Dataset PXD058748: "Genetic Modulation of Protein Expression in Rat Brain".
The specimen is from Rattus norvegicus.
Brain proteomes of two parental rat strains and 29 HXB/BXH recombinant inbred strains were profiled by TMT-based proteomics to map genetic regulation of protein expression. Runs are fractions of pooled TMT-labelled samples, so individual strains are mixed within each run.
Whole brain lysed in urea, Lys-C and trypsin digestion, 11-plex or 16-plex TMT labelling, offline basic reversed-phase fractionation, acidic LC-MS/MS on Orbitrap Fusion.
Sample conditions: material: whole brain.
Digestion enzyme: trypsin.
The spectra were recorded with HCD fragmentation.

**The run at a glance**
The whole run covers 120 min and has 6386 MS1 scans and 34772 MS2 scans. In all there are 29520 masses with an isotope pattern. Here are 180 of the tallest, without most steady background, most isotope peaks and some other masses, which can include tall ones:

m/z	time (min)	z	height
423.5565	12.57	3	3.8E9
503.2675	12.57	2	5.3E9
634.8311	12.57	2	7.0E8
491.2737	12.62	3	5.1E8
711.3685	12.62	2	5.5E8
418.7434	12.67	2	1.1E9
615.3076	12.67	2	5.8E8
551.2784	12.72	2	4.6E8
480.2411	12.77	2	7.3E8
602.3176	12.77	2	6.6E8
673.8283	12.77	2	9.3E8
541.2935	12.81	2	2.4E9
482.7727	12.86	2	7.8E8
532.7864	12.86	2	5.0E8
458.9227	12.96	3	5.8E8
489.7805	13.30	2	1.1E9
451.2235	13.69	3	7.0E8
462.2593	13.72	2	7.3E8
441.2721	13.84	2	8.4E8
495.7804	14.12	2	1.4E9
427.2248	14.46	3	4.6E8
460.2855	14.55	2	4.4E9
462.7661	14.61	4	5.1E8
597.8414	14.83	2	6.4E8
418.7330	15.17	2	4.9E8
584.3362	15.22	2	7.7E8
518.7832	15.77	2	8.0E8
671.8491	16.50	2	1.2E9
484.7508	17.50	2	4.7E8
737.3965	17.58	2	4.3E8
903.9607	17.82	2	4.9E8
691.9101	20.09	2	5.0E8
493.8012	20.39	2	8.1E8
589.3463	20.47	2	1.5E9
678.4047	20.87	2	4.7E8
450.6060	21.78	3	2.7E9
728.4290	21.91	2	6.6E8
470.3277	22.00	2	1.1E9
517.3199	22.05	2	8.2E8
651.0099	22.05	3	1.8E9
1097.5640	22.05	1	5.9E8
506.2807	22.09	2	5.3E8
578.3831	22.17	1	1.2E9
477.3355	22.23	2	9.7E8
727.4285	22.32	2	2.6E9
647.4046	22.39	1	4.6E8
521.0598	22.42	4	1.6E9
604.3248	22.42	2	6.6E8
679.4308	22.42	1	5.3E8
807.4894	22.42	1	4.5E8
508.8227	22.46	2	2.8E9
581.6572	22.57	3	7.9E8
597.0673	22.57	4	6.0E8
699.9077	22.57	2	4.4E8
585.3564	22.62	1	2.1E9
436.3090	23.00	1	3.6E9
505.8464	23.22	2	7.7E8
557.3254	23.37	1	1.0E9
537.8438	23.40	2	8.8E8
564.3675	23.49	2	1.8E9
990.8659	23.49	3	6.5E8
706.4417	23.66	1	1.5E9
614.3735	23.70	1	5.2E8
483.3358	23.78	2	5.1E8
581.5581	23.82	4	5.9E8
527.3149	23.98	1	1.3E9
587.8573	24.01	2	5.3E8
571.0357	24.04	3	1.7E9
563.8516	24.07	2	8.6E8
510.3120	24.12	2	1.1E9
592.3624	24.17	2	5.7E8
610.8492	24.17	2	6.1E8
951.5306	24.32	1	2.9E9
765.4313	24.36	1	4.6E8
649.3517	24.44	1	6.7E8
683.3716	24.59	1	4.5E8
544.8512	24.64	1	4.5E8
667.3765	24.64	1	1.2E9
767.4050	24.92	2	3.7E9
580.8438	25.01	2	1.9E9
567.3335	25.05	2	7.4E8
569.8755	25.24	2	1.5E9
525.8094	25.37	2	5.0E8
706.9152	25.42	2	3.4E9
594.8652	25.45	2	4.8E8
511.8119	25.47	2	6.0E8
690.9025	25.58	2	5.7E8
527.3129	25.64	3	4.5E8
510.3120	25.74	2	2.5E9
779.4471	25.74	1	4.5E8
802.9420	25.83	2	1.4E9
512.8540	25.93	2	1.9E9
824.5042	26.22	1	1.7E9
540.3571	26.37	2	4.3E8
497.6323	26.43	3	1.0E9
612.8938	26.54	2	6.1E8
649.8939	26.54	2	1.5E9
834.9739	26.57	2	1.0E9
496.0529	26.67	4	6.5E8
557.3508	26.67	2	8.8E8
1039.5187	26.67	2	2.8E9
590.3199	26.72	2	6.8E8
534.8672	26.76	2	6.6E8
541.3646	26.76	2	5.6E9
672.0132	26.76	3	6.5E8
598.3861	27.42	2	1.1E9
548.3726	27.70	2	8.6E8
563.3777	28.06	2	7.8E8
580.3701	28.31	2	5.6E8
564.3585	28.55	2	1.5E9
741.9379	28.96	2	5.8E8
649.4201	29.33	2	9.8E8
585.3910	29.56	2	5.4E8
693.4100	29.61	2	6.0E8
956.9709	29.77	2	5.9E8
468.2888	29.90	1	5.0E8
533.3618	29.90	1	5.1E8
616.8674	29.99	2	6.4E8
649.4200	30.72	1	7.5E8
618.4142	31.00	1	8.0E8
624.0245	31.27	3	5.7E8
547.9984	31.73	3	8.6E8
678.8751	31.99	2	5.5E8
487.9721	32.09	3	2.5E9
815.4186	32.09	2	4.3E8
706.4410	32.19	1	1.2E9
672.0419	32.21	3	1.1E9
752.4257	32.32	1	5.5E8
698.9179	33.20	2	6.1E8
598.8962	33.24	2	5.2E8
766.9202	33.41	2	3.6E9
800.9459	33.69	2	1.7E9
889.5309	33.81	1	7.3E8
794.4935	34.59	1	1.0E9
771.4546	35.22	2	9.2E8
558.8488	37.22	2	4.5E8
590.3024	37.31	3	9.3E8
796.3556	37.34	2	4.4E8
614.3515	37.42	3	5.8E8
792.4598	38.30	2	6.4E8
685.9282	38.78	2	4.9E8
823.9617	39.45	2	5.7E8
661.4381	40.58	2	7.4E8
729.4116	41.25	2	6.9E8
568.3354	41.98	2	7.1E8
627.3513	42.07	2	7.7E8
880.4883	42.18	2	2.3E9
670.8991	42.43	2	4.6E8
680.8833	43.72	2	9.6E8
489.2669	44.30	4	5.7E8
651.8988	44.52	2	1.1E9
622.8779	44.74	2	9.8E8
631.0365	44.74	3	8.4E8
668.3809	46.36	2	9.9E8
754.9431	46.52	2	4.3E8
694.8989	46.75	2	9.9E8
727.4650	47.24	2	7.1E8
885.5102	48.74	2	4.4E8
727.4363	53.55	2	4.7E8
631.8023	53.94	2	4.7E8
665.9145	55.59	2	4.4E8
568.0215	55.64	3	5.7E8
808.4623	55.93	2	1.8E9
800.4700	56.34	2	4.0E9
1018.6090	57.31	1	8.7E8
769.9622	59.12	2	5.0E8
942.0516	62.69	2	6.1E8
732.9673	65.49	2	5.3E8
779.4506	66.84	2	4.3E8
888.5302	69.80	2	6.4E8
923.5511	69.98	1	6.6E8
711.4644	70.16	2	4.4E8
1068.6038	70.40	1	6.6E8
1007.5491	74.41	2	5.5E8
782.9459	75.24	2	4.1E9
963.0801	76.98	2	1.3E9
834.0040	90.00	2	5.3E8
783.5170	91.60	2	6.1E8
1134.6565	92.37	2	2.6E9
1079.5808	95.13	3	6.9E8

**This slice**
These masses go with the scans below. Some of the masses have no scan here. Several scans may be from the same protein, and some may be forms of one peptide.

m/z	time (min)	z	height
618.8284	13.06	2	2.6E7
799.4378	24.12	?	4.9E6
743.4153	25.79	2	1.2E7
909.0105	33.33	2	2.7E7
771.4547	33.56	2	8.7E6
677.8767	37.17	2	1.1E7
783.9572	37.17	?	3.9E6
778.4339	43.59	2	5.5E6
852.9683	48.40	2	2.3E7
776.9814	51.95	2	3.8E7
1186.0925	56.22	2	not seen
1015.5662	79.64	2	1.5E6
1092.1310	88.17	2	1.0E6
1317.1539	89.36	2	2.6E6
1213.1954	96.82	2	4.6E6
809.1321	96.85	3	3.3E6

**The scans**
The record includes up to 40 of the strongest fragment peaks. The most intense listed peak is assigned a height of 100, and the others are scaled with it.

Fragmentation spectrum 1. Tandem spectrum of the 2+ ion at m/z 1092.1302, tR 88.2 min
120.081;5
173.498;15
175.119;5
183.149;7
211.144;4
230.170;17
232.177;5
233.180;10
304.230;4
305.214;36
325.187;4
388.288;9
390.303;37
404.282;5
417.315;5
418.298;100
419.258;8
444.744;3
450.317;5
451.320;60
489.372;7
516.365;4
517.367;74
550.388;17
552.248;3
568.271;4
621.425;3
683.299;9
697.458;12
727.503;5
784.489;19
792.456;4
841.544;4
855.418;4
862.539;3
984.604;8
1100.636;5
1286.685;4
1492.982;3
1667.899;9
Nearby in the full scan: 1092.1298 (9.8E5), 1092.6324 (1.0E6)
Peptide call: [TMTpro]-IVPLNNEDSLSFVK[TMTpro] - 99%
From: Dynein axonemal assembly factor 9 (Dnaaf9, A0ABK0LQG3)
Fragment ions:
- F immonium, 120.081
- int(PL-CO), 183.149
- int(PL), 211.144
- cleaved tag, 305.214
- int(PLN), 325.187
- a1, 390.303
- b1, 418.298
- y1, 451.320
- a2, 489.372
- b2, 517.367
- y2, 550.388
- int(PLNNE), 568.271
- int(PLNNED), 683.299
- y3, 697.458
- b4, 727.503
- y4, 784.489
- b5, 841.544
- y6, 984.604
- b9, 1286.685

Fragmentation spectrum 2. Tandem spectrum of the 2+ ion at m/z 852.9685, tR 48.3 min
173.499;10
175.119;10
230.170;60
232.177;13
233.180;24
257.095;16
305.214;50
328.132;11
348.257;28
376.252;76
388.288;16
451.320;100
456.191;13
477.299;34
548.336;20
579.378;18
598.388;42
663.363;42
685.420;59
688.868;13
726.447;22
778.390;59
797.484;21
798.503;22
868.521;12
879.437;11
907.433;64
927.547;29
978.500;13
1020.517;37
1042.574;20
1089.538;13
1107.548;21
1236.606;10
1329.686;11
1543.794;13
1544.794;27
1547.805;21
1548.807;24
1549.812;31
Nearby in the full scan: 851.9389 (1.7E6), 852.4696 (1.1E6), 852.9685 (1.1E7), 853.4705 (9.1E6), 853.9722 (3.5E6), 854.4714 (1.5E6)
Peptide call: [TMTpro]-ATADDELSFK[TMTpro] - 99%
From: Growth factor receptor-bound protein 2 (Grb2, P62994)
Fragment ions:
- cleaved tag, 305.214
- a1, 348.257
- b1, 376.252
- y1, 451.320
- b2, 477.299
- b3, 548.336
- y2, 598.388
- b4, 663.363
- y3, 685.420
- b5, 778.390
- y4, 798.503
- a6, 879.437
- b6, 907.433
- y5, 927.547
- b7, 1020.517
- y6, 1042.574
- b8-H2O, 1089.538
- b8, 1107.548
- b9-H2O, 1236.606
- y9, 1329.686

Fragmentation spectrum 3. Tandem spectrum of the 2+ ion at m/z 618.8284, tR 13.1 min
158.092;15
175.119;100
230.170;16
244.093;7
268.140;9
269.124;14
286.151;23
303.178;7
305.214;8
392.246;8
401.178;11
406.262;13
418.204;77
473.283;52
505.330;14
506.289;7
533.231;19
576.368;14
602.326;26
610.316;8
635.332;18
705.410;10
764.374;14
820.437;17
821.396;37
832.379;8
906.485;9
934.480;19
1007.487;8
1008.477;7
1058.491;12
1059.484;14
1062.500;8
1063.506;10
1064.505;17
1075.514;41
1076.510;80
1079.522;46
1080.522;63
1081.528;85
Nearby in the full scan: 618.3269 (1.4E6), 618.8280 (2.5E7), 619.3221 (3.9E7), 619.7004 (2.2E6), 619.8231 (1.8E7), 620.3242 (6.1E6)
Peptide call: [TMTpro]-SNEEGIQR - 99%
From: Glutamate receptor ionotropic, kainate 2 (Grik2, P42260)
Fragment ions:
- y1-NH3, 158.092
- y1, 175.119
- y2-NH3, 286.151
- y2, 303.178
- cleaved tag, 305.214
- b1, 392.246
- y4, 473.283
- b2, 506.289
- y5, 602.326
- prec-NH3^2, 610.316
- b3, 635.332
- b4, 764.374
- b5, 821.396
- a6, 906.485
- b6, 934.480
Looks chimeric with: [TMTpro]-TVAEDNER, charge 2, m/z 619.32; its peaks: y3 418.204, b2 505.330, y4 533.231, b3 576.368, b4 705.410, b5 820.437, y7 832.379

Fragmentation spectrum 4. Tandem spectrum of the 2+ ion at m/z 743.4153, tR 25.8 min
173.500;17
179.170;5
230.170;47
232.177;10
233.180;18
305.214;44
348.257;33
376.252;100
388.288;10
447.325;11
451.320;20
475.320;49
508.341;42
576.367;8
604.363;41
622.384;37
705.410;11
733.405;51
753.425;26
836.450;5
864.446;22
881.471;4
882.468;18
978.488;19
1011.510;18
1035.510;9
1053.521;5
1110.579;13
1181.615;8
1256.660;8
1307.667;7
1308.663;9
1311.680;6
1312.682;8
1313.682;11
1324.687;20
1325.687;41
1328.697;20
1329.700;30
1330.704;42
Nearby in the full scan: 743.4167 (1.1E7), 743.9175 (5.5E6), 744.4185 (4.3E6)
Peptide call: [TMTpro]-AVEEMNGK[TMTpro] - 99%
From: Polyadenylate-binding protein (Pabpc4, G3V9N0)
Fragment ions:
- cleaved tag, 305.214
- a1, 348.257
- b1, 376.252
- a2, 447.325
- y1, 451.320
- b2, 475.320
- y2, 508.341
- a3, 576.367
- b3, 604.363
- y3, 622.384
- a4, 705.410
- b4, 733.405
- y4, 753.425
- a5, 836.450
- b5, 864.446
- y5, 882.468
- b6, 978.488
- y6, 1011.510
- b7, 1035.510
- y7, 1110.579

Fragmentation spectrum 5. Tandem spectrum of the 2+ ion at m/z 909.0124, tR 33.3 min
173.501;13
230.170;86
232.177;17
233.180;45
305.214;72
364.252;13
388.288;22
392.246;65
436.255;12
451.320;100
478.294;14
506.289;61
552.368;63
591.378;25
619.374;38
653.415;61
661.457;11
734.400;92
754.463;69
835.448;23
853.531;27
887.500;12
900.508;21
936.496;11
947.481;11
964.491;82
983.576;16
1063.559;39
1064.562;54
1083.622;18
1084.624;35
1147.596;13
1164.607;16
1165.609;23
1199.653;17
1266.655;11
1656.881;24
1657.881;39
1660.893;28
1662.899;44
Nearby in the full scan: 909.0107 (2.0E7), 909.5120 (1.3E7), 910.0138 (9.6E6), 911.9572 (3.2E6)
Peptide call: [TMTpro]-SNLDTEVTTTK[TMTpro] - 99%
From: Dual E2 ubiquitin-conjugating enzyme/E3 ubiquitin-protein ligase BIRC6 (Birc6, A0A0G2JZ53)
Fragment ions:
- cleaved tag, 305.214
- a1, 364.252
- b1, 392.246
- y1, 451.320
- a2, 478.294
- b2, 506.289
- y2, 552.368
- a3, 591.378
- b3, 619.374
- y3, 653.415
- b4, 734.400
- y4, 754.463
- b5, 835.448
- y5, 853.531
- a6, 936.496
- b6, 964.491
- b7, 1063.559
- y7, 1083.622
- b8, 1164.607
- b8 isotope, 1165.609

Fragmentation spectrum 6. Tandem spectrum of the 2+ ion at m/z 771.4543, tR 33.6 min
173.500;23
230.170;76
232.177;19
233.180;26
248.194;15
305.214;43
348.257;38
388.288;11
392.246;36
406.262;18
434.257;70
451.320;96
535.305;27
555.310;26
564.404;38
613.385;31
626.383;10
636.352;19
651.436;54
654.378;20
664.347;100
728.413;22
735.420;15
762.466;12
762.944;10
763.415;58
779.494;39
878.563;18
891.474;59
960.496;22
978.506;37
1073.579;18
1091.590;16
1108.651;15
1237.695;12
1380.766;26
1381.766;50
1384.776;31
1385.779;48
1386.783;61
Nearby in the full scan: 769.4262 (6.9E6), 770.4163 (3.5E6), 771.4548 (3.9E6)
Peptide call: [TMTpro]-ETEVQSLK[TMTpro] - 99%
From: Thyroid hormone receptor interactor 11 (Trip11, A0A8I5ZKA2)
Fragment ions:
- cleaved tag, 305.214
- a1, 406.262
- b1, 434.257
- y1, 451.320
- b2, 535.305
- y2, 564.404
- a3, 636.352
- y3, 651.436
- b3, 664.347
- a4, 735.420
- y4-NH3, 762.466
- prec-NH3^2, 762.944
- b4, 763.415
- y4, 779.494
- y5, 878.563
- b5, 891.474
- b6-H2O, 960.496
- b6, 978.506
- b7-H2O, 1073.579
- b7, 1091.590
- y7, 1108.651

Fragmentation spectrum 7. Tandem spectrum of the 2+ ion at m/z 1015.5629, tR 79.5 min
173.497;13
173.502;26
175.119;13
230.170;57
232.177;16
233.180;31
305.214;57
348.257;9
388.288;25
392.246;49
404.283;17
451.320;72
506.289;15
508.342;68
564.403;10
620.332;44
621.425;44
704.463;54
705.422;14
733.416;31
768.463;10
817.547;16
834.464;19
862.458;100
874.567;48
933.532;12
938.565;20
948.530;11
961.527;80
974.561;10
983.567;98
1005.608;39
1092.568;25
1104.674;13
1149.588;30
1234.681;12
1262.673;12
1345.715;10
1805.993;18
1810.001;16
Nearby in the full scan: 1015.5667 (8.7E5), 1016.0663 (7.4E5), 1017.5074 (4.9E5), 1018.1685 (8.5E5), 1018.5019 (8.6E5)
Peptide call: [TMTpro]-SGGNLEVMGLM[Oxidation]LGK[TMTpro] - 99%
From: COP9 signalosome complex subunit 5 (Cops5, F7EUU4)
Fragment ions:
- cleaved tag, 305.214
- b1, 392.246
- y1, 451.320
- b3, 506.289
- y2, 508.342
- b4, 620.332
- y3, 621.425
- y4-CH4SO, 704.463
- a5, 705.422
- b5, 733.416
- y4, 768.463
- y5-CH4SO, 817.547
- a6, 834.464
- b6, 862.458
- y6-CH4SO, 874.567
- a7, 933.532
- y6, 938.565
- b7, 961.527
- prec-CH4SO^2, 983.567
- y7-CH4SO, 1005.608
- b8, 1092.568
- y8-CH4SO, 1104.674
- b9, 1149.588
- a10, 1234.681
- b10, 1262.673
- b11-CH4SO, 1345.715

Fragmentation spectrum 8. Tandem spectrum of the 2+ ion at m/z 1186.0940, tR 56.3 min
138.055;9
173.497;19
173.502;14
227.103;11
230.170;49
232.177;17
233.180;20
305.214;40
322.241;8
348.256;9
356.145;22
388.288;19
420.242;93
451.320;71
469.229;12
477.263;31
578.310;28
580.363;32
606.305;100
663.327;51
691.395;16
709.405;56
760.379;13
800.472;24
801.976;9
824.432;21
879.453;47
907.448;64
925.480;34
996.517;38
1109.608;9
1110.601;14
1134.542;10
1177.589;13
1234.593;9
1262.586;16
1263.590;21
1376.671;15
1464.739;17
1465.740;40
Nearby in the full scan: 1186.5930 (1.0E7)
Peptide call: [TMTpro]-DGEGPFPEEIATDEEK[TMTpro] - 99%
From: RCG51505, isoform CRA_a (Palm3, A6IYB5)
Fragment ions:
- int(PE), 227.103
- cleaved tag, 305.214
- int(PEE), 356.145
- b1, 420.242
- y1, 451.320
- int(PEEI), 469.229
- b2, 477.263
- a3, 578.310
- y2, 580.363
- b3, 606.305
- b4, 663.327
- y3-H2O, 691.395
- y3, 709.405
- b5, 760.379
- y4, 824.432
- a6, 879.453
- b6, 907.448
- y5, 925.480
- y6, 996.517
- y7, 1109.608
- prec-NH3^2, 1177.589
- a9, 1234.593
- b9, 1262.586
- b9 isotope, 1263.590
- y10, 1464.739

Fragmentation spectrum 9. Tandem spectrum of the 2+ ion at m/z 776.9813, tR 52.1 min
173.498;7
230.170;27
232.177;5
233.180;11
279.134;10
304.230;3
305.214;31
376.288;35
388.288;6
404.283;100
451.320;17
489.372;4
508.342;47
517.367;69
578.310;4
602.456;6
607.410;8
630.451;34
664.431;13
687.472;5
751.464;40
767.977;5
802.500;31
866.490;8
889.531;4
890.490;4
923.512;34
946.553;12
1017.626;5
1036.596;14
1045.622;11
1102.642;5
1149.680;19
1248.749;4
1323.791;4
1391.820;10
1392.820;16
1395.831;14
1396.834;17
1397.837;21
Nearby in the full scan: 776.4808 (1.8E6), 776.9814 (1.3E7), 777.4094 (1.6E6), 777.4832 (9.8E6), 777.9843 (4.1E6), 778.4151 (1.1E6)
Peptide call: [TMTpro]-VLIGDSGVGK[TMTpro] - 99%
From: Ras-related protein Rab-11A (Rab11a, P62494) (or a close relative)
Fragment ions:
- cleaved tag, 305.214
- a1, 376.288
- b1, 404.283
- y1, 451.320
- a2, 489.372
- y2, 508.342
- b2, 517.367
- a3, 602.456
- y3, 607.410
- b3, 630.451
- y4, 664.431
- b4, 687.472
- y5, 751.464
- prec-H2O^2, 767.977
- b5, 802.500
- y6, 866.490
- b6, 889.531
- y7, 923.512
- b7, 946.553
- a8, 1017.626
- y8, 1036.596
- b8, 1045.622
- b9, 1102.642
- y9, 1149.680

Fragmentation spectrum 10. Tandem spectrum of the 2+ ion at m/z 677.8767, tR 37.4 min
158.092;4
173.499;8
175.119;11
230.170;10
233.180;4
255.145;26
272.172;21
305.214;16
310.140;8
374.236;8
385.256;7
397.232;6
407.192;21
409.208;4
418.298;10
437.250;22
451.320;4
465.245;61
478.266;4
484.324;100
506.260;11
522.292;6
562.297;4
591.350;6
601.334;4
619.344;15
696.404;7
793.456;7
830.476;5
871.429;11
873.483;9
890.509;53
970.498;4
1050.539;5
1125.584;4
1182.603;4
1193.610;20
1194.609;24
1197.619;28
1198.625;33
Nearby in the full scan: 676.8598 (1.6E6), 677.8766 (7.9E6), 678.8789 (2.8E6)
Peptide call: [TMTpro]-C[Carbamidomethyl]PPPDVLPR - 99%
From: G-protein-signaling modulator 1 (Gpsm1, Q9R080)
Fragment ions:
- y1-NH3, 158.092
- y1, 175.119
- y2-NH3, 255.145
- y2, 272.172
- cleaved tag, 305.214
- int(PPD), 310.140
- y3, 385.256
- y7^2, 397.232
- int(PPPD), 407.192
- int(PPDV), 409.208
- a1, 437.250
- b1, 465.245
- y4, 484.324
- int(PPPDV), 506.260
- int(PPDVL), 522.292
- b2, 562.297
- int(PPPDVL), 619.344
- y6, 696.404
- y7, 793.456
- b5, 871.429
- y8-NH3, 873.483
- y8, 890.509
- b6, 970.498

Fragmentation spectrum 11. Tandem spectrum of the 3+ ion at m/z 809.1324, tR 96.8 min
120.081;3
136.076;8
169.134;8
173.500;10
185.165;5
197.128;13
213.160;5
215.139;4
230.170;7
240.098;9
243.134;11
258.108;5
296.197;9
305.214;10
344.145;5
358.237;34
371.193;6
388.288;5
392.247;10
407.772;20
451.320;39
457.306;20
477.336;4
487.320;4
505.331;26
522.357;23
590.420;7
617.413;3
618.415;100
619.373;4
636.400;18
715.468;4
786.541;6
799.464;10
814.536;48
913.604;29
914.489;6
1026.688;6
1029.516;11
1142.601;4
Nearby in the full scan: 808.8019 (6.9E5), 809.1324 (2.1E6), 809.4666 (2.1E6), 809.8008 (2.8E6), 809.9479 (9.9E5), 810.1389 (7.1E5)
Peptide call: [TMTpro]-SLLPVVLEQLDDYNAK[TMTpro] - 99%
From: Laminin subunit alpha-4 (Lama4, F1LTF8)
Fragment ions:
- Y immonium, 136.076
- int(PV-CO), 169.134
- int(VL-CO), 185.165
- int(PV), 197.128
- int(VL), 213.160
- int(LE-CO), 215.139
- int(EQ-H2O), 240.098
- int(LE), 243.134
- int(EQ), 258.108
- int(PVV), 296.197
- cleaved tag, 305.214
- int(LDD), 344.145
- int(LEQ), 371.193
- b1, 392.247
- y1, 451.320
- a2, 477.336
- b2-H2O, 487.320
- b2, 505.331
- y2, 522.357
- a3, 590.420
- b3, 618.415
- y3-NH3, 619.373
- y3, 636.400
- b4, 715.468
- a5, 786.541
- y4, 799.464
- b5, 814.536
- b6, 913.604
- y5, 914.489
- b7, 1026.688
- y6, 1029.516
- y7, 1142.601

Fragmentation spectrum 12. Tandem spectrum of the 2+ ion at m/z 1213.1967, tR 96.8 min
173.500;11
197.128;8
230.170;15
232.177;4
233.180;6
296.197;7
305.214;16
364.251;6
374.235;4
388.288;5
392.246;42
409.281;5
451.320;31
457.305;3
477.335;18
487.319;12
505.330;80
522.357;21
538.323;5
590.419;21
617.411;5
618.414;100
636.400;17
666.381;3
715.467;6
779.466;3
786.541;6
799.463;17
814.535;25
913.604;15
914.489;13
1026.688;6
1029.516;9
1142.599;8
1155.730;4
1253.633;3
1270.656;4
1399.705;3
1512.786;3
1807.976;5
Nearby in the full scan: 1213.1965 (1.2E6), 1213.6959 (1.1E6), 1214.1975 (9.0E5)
Same neutral mass as scan 11, in a different charge state and at about the same time. The peaks in common include that scan's b7, y1, y2, y3, y4, y5, y6 and y7.
Peptide call: [TMTpro]-SLLPVVLEQLDDYNAK[TMTpro] - 99%
From: Laminin subunit alpha-4 (Lama4, F1LTF8)
Fragment ions:
- int(PV), 197.128
- int(PVV), 296.197
- cleaved tag, 305.214
- a1, 364.251
- b1, 392.246
- int(LPVV), 409.281
- y1, 451.320
- a2, 477.335
- b2-H2O, 487.319
- b2, 505.330
- y2, 522.357
- int(PVVLE), 538.323
- a3, 590.419
- b3, 618.414
- y3, 636.400
- int(PVVLEQ), 666.381
- b4, 715.467
- a5, 786.541
- y4, 799.463
- b5, 814.535
- b6, 913.604
- y5, 914.489
- b7, 1026.688
- y6, 1029.516
- y7, 1142.599
- b8, 1155.730
- y8-NH3, 1253.633
- y8, 1270.656
- y9, 1399.705
- y10, 1512.786
- y13, 1807.976

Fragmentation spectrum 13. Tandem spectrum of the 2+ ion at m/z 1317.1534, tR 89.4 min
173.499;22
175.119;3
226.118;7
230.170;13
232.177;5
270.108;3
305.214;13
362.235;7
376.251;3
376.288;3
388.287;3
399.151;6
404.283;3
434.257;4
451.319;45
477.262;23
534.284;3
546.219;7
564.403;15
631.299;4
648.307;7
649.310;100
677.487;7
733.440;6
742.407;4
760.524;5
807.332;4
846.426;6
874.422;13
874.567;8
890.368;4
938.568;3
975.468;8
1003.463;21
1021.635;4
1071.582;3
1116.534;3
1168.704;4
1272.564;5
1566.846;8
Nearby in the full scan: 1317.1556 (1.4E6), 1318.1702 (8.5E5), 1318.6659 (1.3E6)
Peptide call: [TMTpro]-GDGDPQEPGDEFFNM[Oxidation]LIK[TMTpro] - 99%
From: G-protein-signaling modulator 1 (Gpsm1, Q9R080)
Fragment ions:
- int(PQ), 226.118
- int(GDP), 270.108
- cleaved tag, 305.214
- b1, 362.235
- int(EPGD), 399.151
- y1, 451.319
- b2, 477.262
- b3, 534.284
- int(PGDEF), 546.219
- y2, 564.403
- b4-H2O, 631.299
- b4, 649.310
- y3, 677.487
- y4-CH4SO, 760.524
- a6, 846.426
- b6, 874.422
- y5-CH4SO, 874.567
- y5, 938.568
- a7, 975.468
- b7, 1003.463
- y6-CH4SO, 1021.635
- y7-CH4SO, 1168.704
- b10, 1272.564
- y11-CH4SO, 1566.846

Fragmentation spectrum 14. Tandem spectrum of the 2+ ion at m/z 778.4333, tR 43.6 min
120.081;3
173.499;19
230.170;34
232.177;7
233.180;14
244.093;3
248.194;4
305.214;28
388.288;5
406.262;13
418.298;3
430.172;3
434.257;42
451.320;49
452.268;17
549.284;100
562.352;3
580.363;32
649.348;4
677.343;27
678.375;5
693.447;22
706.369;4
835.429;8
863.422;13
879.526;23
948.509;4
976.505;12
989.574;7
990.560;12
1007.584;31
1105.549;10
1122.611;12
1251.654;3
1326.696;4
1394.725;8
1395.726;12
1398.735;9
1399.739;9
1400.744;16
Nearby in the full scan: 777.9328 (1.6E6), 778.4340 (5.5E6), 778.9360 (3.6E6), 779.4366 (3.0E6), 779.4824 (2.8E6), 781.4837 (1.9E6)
Peptide call: [TMTpro]-EDQWLEK[TMTpro] - 99%
From: Neural cell adhesion molecule 2 (Ncam2, Q6RKB3)
Fragment ions:
- int(DQ), 244.093
- cleaved tag, 305.214
- a1, 406.262
- int(DQW), 430.172
- b1, 434.257
- y1, 451.320
- b2, 549.284
- y2-H2O, 562.352
- y2, 580.363
- a3, 649.348
- b3, 677.343
- y3, 693.447
- a4, 835.429
- b4, 863.422
- y4, 879.526
- a5, 948.509
- b5, 976.505
- y5-H2O, 989.574
- y5-NH3, 990.560
- y5, 1007.584
- b6, 1105.549
- y6, 1122.611

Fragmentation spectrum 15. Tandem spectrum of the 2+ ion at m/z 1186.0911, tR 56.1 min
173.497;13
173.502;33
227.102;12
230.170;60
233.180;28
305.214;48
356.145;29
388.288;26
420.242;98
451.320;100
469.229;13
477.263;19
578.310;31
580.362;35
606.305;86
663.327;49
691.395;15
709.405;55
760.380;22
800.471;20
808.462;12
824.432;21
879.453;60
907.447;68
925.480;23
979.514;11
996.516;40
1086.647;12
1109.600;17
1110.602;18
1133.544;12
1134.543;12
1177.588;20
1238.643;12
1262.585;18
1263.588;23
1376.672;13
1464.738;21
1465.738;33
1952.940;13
The same precursor as scan 8 and at about the same time. Shared peaks include scan 8's y1, y2, y3, y4, y5, y6, y7 and y10.
Peptide call: [TMTpro]-DGEGPFPEEIATDEEK[TMTpro] - 99%
From: RCG51505, isoform CRA_a (Palm3, A6IYB5)
Fragment ions:
- int(PE), 227.102
- cleaved tag, 305.214
- int(PEE), 356.145
- b1, 420.242
- y1, 451.320
- int(PEEI), 469.229
- b2, 477.263
- a3, 578.310
- y2, 580.362
- b3, 606.305
- b4, 663.327
- y3-H2O, 691.395
- y3, 709.405
- b5, 760.380
- y4, 824.432
- a6, 879.453
- b6, 907.447
- y5, 925.480
- y6, 996.516
- y7, 1109.600
- y7 isotope, 1110.602
- b8, 1133.544
- b8 isotope, 1134.543
- prec-NH3^2, 1177.588
- y8, 1238.643
- b9, 1262.585
- b9 isotope, 1263.588
- y10, 1464.738
- y10 isotope, 1465.738

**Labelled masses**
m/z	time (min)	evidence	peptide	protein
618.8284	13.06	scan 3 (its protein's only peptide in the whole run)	[TMTpro]-SNEEGIQR	Grik2 (rests on one peptide)
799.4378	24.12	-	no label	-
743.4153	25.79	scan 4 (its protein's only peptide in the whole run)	[TMTpro]-AVEEMNGK[TMTpro]	Pabpc4 (rests on one peptide)
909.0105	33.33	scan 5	[TMTpro]-SNLDTEVTTTK[TMTpro]	Birc6
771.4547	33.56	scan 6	[TMTpro]-ETEVQSLK[TMTpro]	Trip11
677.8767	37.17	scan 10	[TMTpro]-C[Carbamidomethyl]PPPDVLPR	Gpsm1
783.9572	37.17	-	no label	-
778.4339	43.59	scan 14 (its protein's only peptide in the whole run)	[TMTpro]-EDQWLEK[TMTpro]	Ncam2 (rests on one peptide)
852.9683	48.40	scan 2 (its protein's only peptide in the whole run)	[TMTpro]-ATADDELSFK[TMTpro]	Grb2 (rests on one peptide)
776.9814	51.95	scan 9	[TMTpro]-VLIGDSGVGK[TMTpro]	Rab11a (or a close relative)
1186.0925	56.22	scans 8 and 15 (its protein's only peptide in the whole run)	[TMTpro]-DGEGPFPEEIATDEEK[TMTpro]	Palm3 (rests on one peptide)
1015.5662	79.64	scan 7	[TMTpro]-SGGNLEVMGLM[Oxidation]LGK[TMTpro]	Cops5
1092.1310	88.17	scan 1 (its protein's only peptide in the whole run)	[TMTpro]-IVPLNNEDSLSFVK[TMTpro]	Dnaaf9 (rests on one peptide)
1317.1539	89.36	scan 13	[TMTpro]-GDGDPQEPGDEFFNM[Oxidation]LIK[TMTpro]	Gpsm1
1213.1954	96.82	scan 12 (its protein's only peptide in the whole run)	[TMTpro]-SLLPVVLEQLDDYNAK[TMTpro]	Lama4 (rests on one peptide)
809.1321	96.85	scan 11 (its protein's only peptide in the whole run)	[TMTpro]-SLLPVVLEQLDDYNAK[TMTpro]	Lama4 (rests on one peptide)

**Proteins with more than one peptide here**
- Scans 10 and 13: 2 peptides of G-protein-signaling modulator 1 (Gpsm1, Q9R080). These scans cover residues 586-603 and 614-622 of its 673 residues.